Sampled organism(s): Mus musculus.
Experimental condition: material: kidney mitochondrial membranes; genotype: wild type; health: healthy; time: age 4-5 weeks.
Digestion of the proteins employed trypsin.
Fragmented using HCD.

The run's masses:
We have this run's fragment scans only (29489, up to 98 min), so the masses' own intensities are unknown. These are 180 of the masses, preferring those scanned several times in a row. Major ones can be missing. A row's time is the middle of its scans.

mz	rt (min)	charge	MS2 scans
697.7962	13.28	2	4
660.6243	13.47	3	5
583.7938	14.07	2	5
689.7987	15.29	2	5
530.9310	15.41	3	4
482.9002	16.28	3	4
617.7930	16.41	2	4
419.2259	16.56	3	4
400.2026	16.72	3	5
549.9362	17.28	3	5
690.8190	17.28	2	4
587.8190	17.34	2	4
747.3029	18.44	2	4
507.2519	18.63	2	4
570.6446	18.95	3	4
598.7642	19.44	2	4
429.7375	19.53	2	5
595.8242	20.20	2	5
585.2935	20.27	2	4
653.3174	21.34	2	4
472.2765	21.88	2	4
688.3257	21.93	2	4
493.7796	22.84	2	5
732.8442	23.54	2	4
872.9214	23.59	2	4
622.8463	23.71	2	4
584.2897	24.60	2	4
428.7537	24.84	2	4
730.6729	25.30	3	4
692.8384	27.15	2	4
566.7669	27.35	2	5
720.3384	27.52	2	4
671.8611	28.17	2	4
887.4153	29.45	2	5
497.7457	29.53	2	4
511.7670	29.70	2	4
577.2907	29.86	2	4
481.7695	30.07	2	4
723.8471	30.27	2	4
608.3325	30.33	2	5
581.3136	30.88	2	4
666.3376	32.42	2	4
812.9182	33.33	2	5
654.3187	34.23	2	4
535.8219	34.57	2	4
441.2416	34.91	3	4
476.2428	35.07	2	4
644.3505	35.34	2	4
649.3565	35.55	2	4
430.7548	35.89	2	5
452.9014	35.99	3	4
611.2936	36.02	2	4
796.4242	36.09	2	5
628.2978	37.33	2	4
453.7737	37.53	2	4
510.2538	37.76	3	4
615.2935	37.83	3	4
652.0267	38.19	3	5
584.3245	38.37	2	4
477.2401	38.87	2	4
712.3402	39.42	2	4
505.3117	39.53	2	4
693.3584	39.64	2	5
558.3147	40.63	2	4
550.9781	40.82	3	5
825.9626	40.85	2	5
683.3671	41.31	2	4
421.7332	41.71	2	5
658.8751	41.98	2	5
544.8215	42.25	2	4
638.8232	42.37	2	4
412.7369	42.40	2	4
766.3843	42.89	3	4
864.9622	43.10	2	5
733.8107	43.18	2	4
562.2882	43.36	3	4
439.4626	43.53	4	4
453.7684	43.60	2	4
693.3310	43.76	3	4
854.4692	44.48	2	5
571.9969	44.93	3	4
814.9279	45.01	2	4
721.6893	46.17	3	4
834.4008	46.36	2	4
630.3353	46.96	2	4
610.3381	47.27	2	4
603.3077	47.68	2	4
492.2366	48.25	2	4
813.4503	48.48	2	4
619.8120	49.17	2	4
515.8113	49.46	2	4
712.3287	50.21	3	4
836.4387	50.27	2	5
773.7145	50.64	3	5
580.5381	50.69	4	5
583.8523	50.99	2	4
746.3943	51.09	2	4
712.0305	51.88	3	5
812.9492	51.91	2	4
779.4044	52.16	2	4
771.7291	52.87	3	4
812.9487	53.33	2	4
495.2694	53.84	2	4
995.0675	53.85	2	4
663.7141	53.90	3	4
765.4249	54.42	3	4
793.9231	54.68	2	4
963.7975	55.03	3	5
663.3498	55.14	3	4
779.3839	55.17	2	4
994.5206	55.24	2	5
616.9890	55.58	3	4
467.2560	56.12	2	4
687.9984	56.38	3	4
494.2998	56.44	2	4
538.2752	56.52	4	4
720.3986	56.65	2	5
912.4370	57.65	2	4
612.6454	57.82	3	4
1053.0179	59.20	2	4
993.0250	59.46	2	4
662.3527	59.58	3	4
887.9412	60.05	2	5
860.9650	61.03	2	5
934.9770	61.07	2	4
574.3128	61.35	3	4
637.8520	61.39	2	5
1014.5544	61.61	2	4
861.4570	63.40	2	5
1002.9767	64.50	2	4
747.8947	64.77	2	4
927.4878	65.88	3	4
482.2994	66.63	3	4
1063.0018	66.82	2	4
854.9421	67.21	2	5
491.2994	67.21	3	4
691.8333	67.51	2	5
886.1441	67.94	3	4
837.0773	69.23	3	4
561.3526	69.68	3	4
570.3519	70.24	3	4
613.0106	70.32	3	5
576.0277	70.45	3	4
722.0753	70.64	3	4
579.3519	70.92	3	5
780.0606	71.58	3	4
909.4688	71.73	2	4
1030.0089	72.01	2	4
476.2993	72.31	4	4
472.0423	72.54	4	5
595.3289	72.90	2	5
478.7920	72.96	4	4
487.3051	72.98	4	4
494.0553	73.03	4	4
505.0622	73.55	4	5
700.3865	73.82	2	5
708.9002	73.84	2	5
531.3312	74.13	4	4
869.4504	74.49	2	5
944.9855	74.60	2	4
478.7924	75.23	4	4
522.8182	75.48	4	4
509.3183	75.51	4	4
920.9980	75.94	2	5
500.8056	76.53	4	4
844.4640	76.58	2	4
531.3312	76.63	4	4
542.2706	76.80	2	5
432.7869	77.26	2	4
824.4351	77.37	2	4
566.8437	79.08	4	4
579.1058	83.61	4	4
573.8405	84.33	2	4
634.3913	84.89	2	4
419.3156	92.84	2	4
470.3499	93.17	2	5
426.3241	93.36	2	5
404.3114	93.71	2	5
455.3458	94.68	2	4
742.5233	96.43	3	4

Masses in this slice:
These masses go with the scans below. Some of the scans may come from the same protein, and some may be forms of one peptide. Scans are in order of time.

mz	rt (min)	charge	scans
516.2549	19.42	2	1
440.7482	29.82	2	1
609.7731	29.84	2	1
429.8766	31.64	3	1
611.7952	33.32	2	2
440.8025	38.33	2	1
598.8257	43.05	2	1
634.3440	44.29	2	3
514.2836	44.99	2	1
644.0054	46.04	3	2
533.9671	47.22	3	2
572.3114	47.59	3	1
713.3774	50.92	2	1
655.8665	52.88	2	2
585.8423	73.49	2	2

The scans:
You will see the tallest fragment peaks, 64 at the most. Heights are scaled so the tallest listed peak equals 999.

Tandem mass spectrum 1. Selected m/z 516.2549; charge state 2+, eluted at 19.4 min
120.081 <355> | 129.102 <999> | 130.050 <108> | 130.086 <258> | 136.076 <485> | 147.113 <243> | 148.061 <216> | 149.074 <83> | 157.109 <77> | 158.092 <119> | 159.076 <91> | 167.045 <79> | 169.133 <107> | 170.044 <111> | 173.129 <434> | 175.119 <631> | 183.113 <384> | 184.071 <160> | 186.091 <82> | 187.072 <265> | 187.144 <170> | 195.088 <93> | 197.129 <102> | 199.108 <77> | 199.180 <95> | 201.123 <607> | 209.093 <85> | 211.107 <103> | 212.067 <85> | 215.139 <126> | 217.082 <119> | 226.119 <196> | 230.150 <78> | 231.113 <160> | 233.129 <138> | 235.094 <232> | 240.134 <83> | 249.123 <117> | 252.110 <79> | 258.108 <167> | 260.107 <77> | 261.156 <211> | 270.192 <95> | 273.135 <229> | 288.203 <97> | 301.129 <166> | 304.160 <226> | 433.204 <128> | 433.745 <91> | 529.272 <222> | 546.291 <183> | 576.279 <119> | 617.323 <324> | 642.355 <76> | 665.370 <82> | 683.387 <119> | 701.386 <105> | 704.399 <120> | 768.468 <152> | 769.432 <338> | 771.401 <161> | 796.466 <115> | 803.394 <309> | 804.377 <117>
Candidates: {"EVGEALEER": "99%"}
From: Coiled-coil domain-containing protein 127 (Ccdc127, Q3TC33)
What each peak is: 175.119 -> y1; 304.160 -> y2; 433.204 -> y3; 546.291 -> y4; 617.323 -> y5; 803.394 -> y7; 157.109 -> y1-H2O; 158.092 -> y1-NH3; 529.272 -> y4-NH3; 211.107 -> b2-H2O; 201.123 -> a2; 258.108 -> internal GEA

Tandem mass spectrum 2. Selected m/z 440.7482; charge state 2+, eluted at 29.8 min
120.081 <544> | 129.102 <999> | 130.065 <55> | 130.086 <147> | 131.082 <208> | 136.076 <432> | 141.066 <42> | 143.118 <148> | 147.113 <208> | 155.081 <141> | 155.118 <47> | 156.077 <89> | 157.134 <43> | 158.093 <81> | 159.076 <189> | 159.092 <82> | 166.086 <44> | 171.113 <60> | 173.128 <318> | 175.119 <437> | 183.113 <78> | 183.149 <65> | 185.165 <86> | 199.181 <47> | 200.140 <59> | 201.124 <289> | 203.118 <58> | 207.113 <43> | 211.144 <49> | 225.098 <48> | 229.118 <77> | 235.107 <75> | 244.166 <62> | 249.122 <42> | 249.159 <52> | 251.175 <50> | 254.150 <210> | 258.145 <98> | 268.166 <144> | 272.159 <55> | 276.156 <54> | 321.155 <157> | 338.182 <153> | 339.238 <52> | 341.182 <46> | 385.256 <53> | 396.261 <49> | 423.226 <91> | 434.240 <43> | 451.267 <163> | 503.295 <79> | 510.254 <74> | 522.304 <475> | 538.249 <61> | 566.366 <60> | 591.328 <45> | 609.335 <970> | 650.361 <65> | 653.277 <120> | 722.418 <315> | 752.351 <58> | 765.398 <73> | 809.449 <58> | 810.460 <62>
Candidates: {"ASLSALYR": "99%"}
From: Acyl-coenzyme A diphosphatase NUDT19 (Nudt19, P11930)
What each peak is: 175.119 -> y1; 338.182 -> y2; 451.267 -> y3; 522.304 -> y4; 609.335 -> y5; 722.418 -> y6; 809.449 -> y7; 159.076 -> b2; 272.159 -> b3; 158.093 -> y1-NH3; 321.155 -> y2-NH3; 434.240 -> y3-NH3; 591.328 -> y5-H2O; 141.066 -> b2-H2O; 254.150 -> b3-H2O; 341.182 -> b4-H2O; 131.082 -> a2; 244.166 -> a3; 173.128 -> internal SL-CO; 183.113 -> internal SL-H2O; 201.124 -> internal SL; 136.076 -> immonium Y

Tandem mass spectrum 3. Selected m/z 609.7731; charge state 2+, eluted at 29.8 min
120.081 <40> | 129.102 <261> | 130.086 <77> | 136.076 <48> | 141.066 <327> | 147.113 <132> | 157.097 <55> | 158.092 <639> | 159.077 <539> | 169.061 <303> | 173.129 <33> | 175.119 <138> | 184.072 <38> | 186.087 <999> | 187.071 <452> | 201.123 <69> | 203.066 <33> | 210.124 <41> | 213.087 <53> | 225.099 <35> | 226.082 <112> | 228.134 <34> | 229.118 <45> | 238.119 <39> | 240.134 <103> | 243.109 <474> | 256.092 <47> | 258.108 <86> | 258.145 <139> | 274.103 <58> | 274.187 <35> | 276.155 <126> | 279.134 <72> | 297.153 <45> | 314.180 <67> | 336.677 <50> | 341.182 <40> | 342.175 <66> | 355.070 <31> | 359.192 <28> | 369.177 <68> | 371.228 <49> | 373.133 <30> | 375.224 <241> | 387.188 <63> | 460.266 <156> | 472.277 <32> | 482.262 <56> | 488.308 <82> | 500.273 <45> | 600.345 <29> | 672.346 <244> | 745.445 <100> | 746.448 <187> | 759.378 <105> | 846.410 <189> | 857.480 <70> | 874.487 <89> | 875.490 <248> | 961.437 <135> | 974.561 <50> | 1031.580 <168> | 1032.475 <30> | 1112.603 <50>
Candidates: {"DAADSSPDWVR": "99%"}
From: Acyl-coenzyme A diphosphatase NUDT19 (Nudt19, P11930)
What each peak is: 175.119 -> y1; 274.187 -> y2; 460.266 -> y3; 672.346 -> y5; 336.677 -> y5++; 759.378 -> y6; 846.410 -> y7; 961.437 -> y8; 1032.475 -> y9; 187.071 -> b2; 258.108 -> b3; 373.133 -> b4; 158.092 -> y1-NH3; 169.061 -> b2-H2O; 159.077 -> a2; 256.092 -> internal ADS-H2O; 274.103 -> internal ADS

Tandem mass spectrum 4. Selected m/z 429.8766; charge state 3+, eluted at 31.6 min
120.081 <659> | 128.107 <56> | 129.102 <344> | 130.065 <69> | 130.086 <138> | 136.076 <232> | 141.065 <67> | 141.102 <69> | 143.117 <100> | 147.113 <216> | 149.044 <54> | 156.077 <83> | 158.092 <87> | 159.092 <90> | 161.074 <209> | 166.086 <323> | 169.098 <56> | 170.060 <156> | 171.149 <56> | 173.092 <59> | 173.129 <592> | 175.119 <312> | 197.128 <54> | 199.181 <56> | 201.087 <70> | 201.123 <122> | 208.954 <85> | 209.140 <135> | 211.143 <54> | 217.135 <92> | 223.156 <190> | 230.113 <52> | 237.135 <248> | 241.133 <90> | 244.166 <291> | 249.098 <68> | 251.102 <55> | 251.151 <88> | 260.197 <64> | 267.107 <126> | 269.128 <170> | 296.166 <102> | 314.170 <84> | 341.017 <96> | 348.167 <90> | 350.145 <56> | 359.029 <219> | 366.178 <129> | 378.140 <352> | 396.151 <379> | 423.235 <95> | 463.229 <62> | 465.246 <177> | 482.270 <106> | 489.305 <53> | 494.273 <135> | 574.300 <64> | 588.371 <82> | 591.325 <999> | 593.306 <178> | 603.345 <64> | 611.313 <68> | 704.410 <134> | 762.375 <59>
Candidates: {"GMEEHIPTAFR": "50%", "GMEEHIPATFR": "25%", "something unlisted": "25%"}
Another sequence also explains some of the peaks.
What each peak is for the first candidate: 175.119 -> y1; 494.273 -> y4; 591.325 -> y5; 296.166 -> y5++; 704.410 -> y6; 158.092 -> y1-NH3; 574.300 -> y5-NH3; 161.074 -> a2; 378.140 -> internal EEH-H2O; 396.151 -> internal EEH; 120.081 -> immonium F

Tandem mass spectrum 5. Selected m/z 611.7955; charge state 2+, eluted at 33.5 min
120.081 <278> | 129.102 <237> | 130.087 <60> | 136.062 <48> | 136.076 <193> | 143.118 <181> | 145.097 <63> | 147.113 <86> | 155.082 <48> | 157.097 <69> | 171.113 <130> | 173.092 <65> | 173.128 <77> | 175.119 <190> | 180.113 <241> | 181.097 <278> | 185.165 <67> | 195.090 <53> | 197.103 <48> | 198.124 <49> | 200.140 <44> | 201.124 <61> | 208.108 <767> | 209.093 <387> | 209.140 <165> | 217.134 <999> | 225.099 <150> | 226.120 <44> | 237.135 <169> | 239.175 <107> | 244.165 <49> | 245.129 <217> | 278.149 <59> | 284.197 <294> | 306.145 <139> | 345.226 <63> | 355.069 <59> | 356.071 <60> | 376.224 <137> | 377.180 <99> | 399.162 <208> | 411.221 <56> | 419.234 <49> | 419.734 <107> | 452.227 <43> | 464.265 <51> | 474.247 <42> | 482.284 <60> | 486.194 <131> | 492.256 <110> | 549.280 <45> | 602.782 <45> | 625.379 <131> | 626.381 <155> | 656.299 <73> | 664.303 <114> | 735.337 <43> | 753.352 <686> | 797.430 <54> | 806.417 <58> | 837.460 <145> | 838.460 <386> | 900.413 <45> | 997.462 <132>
Candidates: {"QPPFPGLSHGDA": "99%"}
From: Acyl-coenzyme A diphosphatase NUDT19 (Nudt19, P11930)
What each peak is: 399.162 -> y4; 486.194 -> y5; 656.299 -> y7; 753.352 -> y8; 377.180 -> y8++; 900.413 -> y9; 226.120 -> b2; 735.337 -> y8-H2O; 208.108 -> b2-H2O; 209.093 -> b2-NH3; 306.145 -> b3-NH3; 452.227 -> b4-H2O; 549.280 -> b5-H2O; 806.417 -> b8-H2O; 198.124 -> a2; 492.256 -> internal PGLSH; 120.081 -> immonium F

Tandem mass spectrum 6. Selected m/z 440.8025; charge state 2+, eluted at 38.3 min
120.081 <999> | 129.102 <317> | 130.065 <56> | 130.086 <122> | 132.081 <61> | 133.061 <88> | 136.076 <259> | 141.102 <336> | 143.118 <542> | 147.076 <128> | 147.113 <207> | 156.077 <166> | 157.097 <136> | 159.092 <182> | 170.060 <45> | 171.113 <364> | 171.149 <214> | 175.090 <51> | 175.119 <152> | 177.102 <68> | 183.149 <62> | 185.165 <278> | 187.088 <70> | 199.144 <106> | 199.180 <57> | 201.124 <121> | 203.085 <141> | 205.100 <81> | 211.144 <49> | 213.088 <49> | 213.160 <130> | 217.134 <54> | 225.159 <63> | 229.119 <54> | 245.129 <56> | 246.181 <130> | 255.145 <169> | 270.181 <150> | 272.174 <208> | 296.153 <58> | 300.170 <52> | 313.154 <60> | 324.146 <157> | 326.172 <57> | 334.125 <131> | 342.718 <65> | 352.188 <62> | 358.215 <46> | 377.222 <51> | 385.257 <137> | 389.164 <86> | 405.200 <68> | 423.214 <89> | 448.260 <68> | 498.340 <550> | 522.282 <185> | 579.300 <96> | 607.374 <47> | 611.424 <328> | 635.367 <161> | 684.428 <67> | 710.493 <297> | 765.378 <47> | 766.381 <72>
Candidates: {"AVVIILPR": "99%"}
From: BOS complex subunit NCLN (Ncln, Q8VCM8)
What each peak is: 175.119 -> y1; 272.174 -> y2; 385.257 -> y3; 498.340 -> y4; 611.424 -> y5; 710.493 -> y6; 171.113 -> b2; 270.181 -> b3; 255.145 -> y2-NH3; 143.118 -> a2

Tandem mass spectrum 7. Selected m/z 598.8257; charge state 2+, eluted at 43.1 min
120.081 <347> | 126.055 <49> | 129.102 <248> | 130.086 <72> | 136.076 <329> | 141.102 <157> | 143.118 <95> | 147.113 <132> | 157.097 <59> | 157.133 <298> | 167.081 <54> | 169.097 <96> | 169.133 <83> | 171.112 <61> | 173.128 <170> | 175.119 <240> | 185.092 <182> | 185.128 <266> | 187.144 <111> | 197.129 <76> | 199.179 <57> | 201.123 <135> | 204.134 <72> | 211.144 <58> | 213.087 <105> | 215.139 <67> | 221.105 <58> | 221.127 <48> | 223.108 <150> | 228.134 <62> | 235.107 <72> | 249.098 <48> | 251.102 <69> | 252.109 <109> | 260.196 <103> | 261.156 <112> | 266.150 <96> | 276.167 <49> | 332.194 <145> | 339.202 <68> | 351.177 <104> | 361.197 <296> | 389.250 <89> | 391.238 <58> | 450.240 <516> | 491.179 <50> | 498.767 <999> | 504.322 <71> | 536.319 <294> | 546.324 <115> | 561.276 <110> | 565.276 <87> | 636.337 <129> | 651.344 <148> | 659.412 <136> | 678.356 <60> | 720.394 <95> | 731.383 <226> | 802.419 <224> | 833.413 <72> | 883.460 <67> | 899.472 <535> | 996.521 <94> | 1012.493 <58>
Candidates: {"LSPPAGLAEWR": "99%"}
From: Acyl-coenzyme A diphosphatase NUDT19 (Nudt19, P11930)
What each peak is: 175.119 -> y1; 361.197 -> y2; 561.276 -> y4; 731.383 -> y6; 802.419 -> y7; 899.472 -> y8; 450.240 -> y8++; 996.521 -> y9; 498.767 -> y9++; 201.123 -> b2; 173.128 -> a2; 266.150 -> internal PPA; 339.202 -> internal PAGL

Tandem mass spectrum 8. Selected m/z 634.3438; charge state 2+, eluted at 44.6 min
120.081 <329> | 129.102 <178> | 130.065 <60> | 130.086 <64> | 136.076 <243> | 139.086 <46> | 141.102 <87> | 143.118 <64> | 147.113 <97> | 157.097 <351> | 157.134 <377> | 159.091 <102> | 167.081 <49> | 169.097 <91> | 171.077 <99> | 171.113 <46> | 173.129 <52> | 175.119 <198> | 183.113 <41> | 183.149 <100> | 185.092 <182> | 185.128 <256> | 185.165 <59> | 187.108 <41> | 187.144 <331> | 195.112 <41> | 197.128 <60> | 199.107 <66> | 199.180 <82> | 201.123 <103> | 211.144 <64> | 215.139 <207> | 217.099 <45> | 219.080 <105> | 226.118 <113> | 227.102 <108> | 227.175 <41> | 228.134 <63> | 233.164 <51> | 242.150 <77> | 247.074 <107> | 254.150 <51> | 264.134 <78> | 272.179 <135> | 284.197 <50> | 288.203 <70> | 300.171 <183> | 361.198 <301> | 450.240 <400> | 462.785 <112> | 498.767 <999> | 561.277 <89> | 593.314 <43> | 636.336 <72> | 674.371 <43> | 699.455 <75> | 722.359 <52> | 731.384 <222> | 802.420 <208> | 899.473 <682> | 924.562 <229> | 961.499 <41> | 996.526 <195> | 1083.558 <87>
Compared with scan 7, the neutral mass is about 71.04 Da heavier. The peaks in common include that scan's y2, y4, y6, y7, y8, y8++, y9 and y9++.
Candidates: {"ALSPPAGLAEWR": "99%"}
From: Acyl-coenzyme A diphosphatase NUDT19 (Nudt19, P11930)
What each peak is: 175.119 -> y1; 361.198 -> y2; 561.277 -> y4; 731.384 -> y6; 802.420 -> y7; 899.473 -> y8; 450.240 -> y8++; 996.526 -> y9; 498.767 -> y9++; 1083.558 -> y10; 185.128 -> b2; 254.150 -> b3-H2O; 157.134 -> a2; 141.102 -> internal PA-CO; 143.118 -> internal GL-CO; 157.097 -> internal SP-CO; 167.081 -> internal SP-H2O; 169.097 -> internal PA; 171.113 -> internal GL; 173.129 -> internal LS-CO; 183.113 -> internal LS-H2O; 185.092 -> internal SP; 195.112 -> internal PP; 201.123 -> internal LS; 226.118 -> internal PAG; 242.150 -> internal AGL; 159.091 -> immonium W

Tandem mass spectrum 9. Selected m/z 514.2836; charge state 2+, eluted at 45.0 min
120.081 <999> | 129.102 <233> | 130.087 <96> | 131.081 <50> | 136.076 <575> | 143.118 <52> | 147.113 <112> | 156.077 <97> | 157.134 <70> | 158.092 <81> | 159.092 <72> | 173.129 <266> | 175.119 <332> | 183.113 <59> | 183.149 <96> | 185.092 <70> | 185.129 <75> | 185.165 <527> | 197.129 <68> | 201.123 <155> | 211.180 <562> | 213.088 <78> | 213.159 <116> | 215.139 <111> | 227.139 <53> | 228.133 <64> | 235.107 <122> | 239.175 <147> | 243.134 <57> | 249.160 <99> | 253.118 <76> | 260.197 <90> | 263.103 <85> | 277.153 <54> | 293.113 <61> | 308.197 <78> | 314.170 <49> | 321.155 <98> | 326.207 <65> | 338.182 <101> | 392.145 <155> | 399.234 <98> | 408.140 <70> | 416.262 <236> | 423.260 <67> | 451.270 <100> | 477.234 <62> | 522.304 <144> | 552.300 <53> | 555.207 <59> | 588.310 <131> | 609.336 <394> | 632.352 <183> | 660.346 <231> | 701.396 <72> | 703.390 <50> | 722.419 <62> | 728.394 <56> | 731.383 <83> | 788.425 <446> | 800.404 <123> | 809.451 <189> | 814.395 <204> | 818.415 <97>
Compared with scan 2, the neutral mass is about 147.07 Da heavier. Recurring here: scan 2's y1, y2, y3, y4, y5, y6 and y7.
Candidates: {"FASLSALYR": "99%"}
From: Acyl-coenzyme A diphosphatase NUDT19 (Nudt19, P11930)
What each peak is: 175.119 -> y1; 338.182 -> y2; 451.270 -> y3; 522.304 -> y4; 609.336 -> y5; 722.419 -> y6; 809.451 -> y7; 158.092 -> y1-NH3; 321.155 -> y2-NH3; 120.081 -> immonium F; 136.076 -> immonium Y

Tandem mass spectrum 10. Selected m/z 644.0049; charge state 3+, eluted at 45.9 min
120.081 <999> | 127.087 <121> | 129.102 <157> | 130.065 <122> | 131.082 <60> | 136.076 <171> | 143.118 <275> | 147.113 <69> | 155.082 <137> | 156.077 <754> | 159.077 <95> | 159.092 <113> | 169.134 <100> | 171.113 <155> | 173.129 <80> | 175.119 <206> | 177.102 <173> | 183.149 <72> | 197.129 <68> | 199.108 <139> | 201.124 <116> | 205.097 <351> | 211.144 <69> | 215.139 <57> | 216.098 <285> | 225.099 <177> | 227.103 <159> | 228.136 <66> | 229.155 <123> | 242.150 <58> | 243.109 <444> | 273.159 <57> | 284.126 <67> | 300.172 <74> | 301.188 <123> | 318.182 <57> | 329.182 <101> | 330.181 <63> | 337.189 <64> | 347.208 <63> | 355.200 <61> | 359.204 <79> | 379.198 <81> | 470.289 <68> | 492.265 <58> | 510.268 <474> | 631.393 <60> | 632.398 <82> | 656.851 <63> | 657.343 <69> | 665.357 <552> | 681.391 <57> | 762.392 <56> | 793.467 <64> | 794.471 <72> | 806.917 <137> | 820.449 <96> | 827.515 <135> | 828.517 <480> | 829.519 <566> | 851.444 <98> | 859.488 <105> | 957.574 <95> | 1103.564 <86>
Candidates: {"FGLGPEPPRQPPFPGLSH": "90%"}
From: Acyl-coenzyme A diphosphatase NUDT19 (Nudt19, P11930)
What each peak is: 156.077 -> y1; 243.109 -> y2; 510.268 -> y5; 657.343 -> y6; 851.444 -> y8; 665.357 -> y12++; 806.917 -> y15++; 205.097 -> b2; 318.182 -> b3; 225.099 -> y2-H2O; 656.851 -> y12-NH3++; 300.172 -> b3-H2O; 177.102 -> a2; 127.087 -> internal GP-CO; 143.118 -> internal GL-CO; 155.082 -> internal GP; 171.113 -> internal GL; 173.129 -> internal LS-CO; 199.108 -> internal PE-CO; 201.124 -> internal LS; 227.103 -> internal PE; 228.136 -> internal GLG; 284.126 -> internal GPE; 355.200 -> internal PGLS; 120.081 -> immonium F

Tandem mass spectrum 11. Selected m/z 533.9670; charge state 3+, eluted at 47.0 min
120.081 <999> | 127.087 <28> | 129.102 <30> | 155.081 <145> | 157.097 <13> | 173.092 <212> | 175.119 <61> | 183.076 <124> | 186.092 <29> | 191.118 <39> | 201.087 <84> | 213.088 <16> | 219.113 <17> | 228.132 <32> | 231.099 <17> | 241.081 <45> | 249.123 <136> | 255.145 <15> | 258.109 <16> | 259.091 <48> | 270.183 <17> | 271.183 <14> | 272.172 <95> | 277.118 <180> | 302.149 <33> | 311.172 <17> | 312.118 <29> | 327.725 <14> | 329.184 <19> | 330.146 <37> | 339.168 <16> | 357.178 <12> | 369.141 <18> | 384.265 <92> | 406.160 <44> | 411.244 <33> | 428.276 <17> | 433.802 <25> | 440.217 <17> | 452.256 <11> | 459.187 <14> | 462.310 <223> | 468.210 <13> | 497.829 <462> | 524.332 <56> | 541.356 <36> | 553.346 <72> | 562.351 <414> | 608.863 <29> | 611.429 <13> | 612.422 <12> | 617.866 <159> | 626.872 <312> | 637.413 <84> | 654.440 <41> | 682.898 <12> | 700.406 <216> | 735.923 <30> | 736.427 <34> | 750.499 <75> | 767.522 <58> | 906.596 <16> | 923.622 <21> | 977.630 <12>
Candidates: {"EAFEEAGVLLLRPR": "99%"}
From: Acyl-coenzyme A diphosphatase NUDT19 (Nudt19, P11930)
What each peak is: 175.119 -> y1; 272.172 -> y2; 428.276 -> y3; 541.356 -> y4; 271.183 -> y4++; 654.440 -> y5; 327.725 -> y5++; 767.522 -> y6; 384.265 -> y6++; 433.802 -> y7++; 923.622 -> y8; 462.310 -> y8++; 497.829 -> y9++; 562.351 -> y10++; 626.872 -> y11++; 700.406 -> y12++; 735.923 -> y13++; 201.087 -> b2; 255.145 -> y2-NH3; 411.244 -> y3-NH3; 524.332 -> y4-NH3; 637.413 -> y5-NH3; 750.499 -> y6-NH3; 906.596 -> y8-NH3; 977.630 -> y9-NH3; 553.346 -> y10-H2O++; 617.866 -> y11-H2O++; 183.076 -> b2-H2O; 330.146 -> b3-H2O; 459.187 -> b4-H2O; 173.092 -> a2; 129.102 -> internal GV-CO; 157.097 -> internal GV; 191.118 -> internal AF-CO; 219.113 -> internal AF; 228.132 -> internal AGV; 231.099 -> internal EE-CO; 241.081 -> internal EE-H2O; 249.123 -> internal FE-CO; 258.109 -> internal EAG; 259.091 -> internal EE; 270.183 -> internal GVL; 277.118 -> internal FE; 357.178 -> internal EAGV; 406.160 -> internal FEE; 120.081 -> immonium F; 736.427 -> y13++ isotope

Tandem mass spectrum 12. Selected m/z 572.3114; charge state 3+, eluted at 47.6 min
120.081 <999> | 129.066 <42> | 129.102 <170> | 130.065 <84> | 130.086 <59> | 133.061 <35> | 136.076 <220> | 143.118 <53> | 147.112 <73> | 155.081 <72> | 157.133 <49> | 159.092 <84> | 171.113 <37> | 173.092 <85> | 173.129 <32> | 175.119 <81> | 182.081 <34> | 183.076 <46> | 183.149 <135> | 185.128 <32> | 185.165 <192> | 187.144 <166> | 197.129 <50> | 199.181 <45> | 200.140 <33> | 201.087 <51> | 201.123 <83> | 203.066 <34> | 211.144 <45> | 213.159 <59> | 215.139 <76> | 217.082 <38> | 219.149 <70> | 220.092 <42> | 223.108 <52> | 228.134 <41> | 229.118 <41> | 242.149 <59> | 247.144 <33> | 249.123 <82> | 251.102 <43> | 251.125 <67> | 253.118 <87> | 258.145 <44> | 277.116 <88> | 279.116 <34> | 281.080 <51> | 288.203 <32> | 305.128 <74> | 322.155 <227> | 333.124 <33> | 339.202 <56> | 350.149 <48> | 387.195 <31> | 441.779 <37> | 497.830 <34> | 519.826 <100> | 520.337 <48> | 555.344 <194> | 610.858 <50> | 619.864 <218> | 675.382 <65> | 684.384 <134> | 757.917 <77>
Relative to scan 11, the neutral mass is about 115.03 Da heavier. Shared peaks include scan 11's b2. Moved by the same mass, divided by the ion's charge: that scan's y2 to 387.195 (y3 here), y6++ to 441.779 (y7++ here), y8++ to 519.826 (y9++ here), y9++ to 555.344 (y10++ here), y10++ to 619.864 (y11++ here).
Candidates: {"EAFEEAGVLLLRPRD": "99%"}
From: Acyl-coenzyme A diphosphatase NUDT19 (Nudt19, P11930)
What each peak is: 387.195 -> y3; 441.779 -> y7++; 519.826 -> y9++; 555.344 -> y10++; 619.864 -> y11++; 684.384 -> y12++; 757.917 -> y13++; 201.087 -> b2; 610.858 -> y11-H2O++; 675.382 -> y12-H2O++; 183.076 -> b2-H2O; 173.092 -> a2; 228.134 -> internal AGV; 120.081 -> immonium F

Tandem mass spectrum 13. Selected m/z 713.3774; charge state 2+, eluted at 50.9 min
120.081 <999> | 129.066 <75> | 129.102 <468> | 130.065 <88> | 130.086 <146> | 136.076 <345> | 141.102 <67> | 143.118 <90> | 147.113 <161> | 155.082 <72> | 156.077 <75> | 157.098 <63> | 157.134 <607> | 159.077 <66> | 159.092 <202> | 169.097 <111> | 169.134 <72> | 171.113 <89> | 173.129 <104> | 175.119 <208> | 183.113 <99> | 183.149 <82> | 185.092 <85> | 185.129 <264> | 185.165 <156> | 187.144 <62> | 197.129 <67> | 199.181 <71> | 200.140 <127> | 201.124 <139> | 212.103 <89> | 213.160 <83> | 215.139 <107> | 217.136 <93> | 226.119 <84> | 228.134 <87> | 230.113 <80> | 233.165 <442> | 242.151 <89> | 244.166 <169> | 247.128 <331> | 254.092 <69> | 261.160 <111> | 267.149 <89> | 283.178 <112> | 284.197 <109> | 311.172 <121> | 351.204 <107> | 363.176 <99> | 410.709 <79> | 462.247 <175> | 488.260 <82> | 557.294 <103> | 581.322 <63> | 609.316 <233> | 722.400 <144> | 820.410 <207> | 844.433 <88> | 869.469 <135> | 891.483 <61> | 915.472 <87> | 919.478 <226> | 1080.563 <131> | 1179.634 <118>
Candidates: {"FLPGAHVFPGGVLD": "55%", "something unlisted": "45%"}
From: Acyl-coenzyme A diphosphatase NUDT19 (Nudt19, P11930), if the peptide is right
What each peak is: 247.128 -> y2; 557.294 -> y6; 261.160 -> b2; 722.400 -> b7; 869.469 -> b8; 1080.563 -> b11; 1179.634 -> b12; 233.165 -> a2; 212.103 -> internal PGG; 226.119 -> internal PGA; 311.172 -> internal PGGV; 363.176 -> internal PGAH; 462.247 -> internal PGAHV; 609.316 -> internal PGAHVF; 120.081 -> immonium F

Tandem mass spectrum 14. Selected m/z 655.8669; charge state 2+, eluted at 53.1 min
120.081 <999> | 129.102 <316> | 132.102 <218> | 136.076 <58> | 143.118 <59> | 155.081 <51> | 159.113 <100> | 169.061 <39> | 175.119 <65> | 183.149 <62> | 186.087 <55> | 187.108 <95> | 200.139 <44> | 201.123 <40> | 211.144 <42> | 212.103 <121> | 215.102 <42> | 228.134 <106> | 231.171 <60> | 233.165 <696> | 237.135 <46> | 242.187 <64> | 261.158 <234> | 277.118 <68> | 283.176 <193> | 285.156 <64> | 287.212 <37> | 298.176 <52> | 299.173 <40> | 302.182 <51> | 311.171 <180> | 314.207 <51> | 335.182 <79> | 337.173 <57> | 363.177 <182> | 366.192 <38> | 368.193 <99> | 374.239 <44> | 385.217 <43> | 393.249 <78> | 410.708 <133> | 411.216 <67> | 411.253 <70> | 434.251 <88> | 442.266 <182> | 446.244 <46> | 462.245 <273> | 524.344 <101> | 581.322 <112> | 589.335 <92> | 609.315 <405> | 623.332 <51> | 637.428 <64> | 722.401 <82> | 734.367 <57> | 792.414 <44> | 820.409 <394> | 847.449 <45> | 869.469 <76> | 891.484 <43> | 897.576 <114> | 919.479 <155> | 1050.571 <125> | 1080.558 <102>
Candidates: {"FLPGAHVFPGGVL": "99%"}
From: Acyl-coenzyme A diphosphatase NUDT19 (Nudt19, P11930)
What each peak is: 132.102 -> y1; 231.171 -> y2; 442.266 -> y5; 589.335 -> y6; 1050.571 -> y11; 261.158 -> b2; 623.332 -> b6; 722.401 -> b7; 869.469 -> b8; 1080.558 -> b11; 581.322 -> b12-H2O++; 233.165 -> a2; 212.103 -> internal PGG; 311.171 -> internal PGGV; 363.177 -> internal PGAH; 462.245 -> internal PGAHV; 609.315 -> internal PGAHVF; 120.081 -> immonium F

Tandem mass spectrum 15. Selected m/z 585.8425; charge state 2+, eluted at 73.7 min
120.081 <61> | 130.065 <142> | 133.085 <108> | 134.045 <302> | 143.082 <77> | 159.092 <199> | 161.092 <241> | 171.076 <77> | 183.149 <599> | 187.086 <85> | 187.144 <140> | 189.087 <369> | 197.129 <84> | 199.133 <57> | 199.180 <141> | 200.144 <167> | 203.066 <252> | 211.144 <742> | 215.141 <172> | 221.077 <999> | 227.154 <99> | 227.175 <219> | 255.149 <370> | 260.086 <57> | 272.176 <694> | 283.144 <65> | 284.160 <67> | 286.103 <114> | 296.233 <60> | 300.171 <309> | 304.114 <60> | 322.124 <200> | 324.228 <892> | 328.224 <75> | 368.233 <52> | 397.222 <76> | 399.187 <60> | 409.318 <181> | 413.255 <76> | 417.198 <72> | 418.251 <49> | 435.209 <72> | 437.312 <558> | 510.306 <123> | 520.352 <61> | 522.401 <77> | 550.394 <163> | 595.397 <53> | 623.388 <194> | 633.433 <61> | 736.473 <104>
Candidates: {"WLPIILLTSD": "99%"}
From: Acyl-coenzyme A diphosphatase NUDT19 (Nudt19, P11930)
What each peak is: 134.045 -> y1; 221.077 -> y2; 322.124 -> y3; 435.209 -> y4; 300.171 -> b2; 397.222 -> b3; 510.306 -> b4; 623.388 -> b5; 736.473 -> b6; 203.066 -> y2-H2O; 304.114 -> y3-H2O; 417.198 -> y4-H2O; 272.176 -> a2; 595.397 -> a5; 324.228 -> internal LPI; 328.224 -> internal LLT; 437.312 -> internal LPII; 550.394 -> internal PIILL; 159.092 -> immonium W

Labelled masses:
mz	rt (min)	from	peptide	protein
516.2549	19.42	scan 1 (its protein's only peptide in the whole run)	EVGEALEER	Ccdc127 (rests on one peptide)
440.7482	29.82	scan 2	ASLSALYR	Nudt19
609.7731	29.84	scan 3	DAADSSPDWVR	Nudt19
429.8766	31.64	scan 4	GMEEHIPTAFR (only a guess)	-
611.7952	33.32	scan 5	QPPFPGLSHGDA	Nudt19
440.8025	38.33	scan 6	AVVIILPR	Ncln
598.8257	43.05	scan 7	LSPPAGLAEWR	Nudt19
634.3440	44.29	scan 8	ALSPPAGLAEWR	Nudt19
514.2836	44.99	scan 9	FASLSALYR	Nudt19
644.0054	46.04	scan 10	FGLGPEPPRQPPFPGLSH	Nudt19
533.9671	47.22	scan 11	EAFEEAGVLLLRPR	Nudt19
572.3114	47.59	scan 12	EAFEEAGVLLLRPRD	Nudt19
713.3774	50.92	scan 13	FLPGAHVFPGGVLD (uncertain)	Nudt19, if the peptide is right
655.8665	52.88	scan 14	FLPGAHVFPGGVL	Nudt19
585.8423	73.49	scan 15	WLPIILLTSD	Nudt19

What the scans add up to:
- Scans 2, 3, 5, 7, 8, 9, 10, 11, 12, 14 and 15: 11 peptides of Acyl-coenzyme A diphosphatase NUDT19 (Nudt19, P11930). These scans cover residues 40-63, 74-94, 112-126, 137-148, 249-257 and 270-279 of its 357 residues. Scan 13 may belong here too.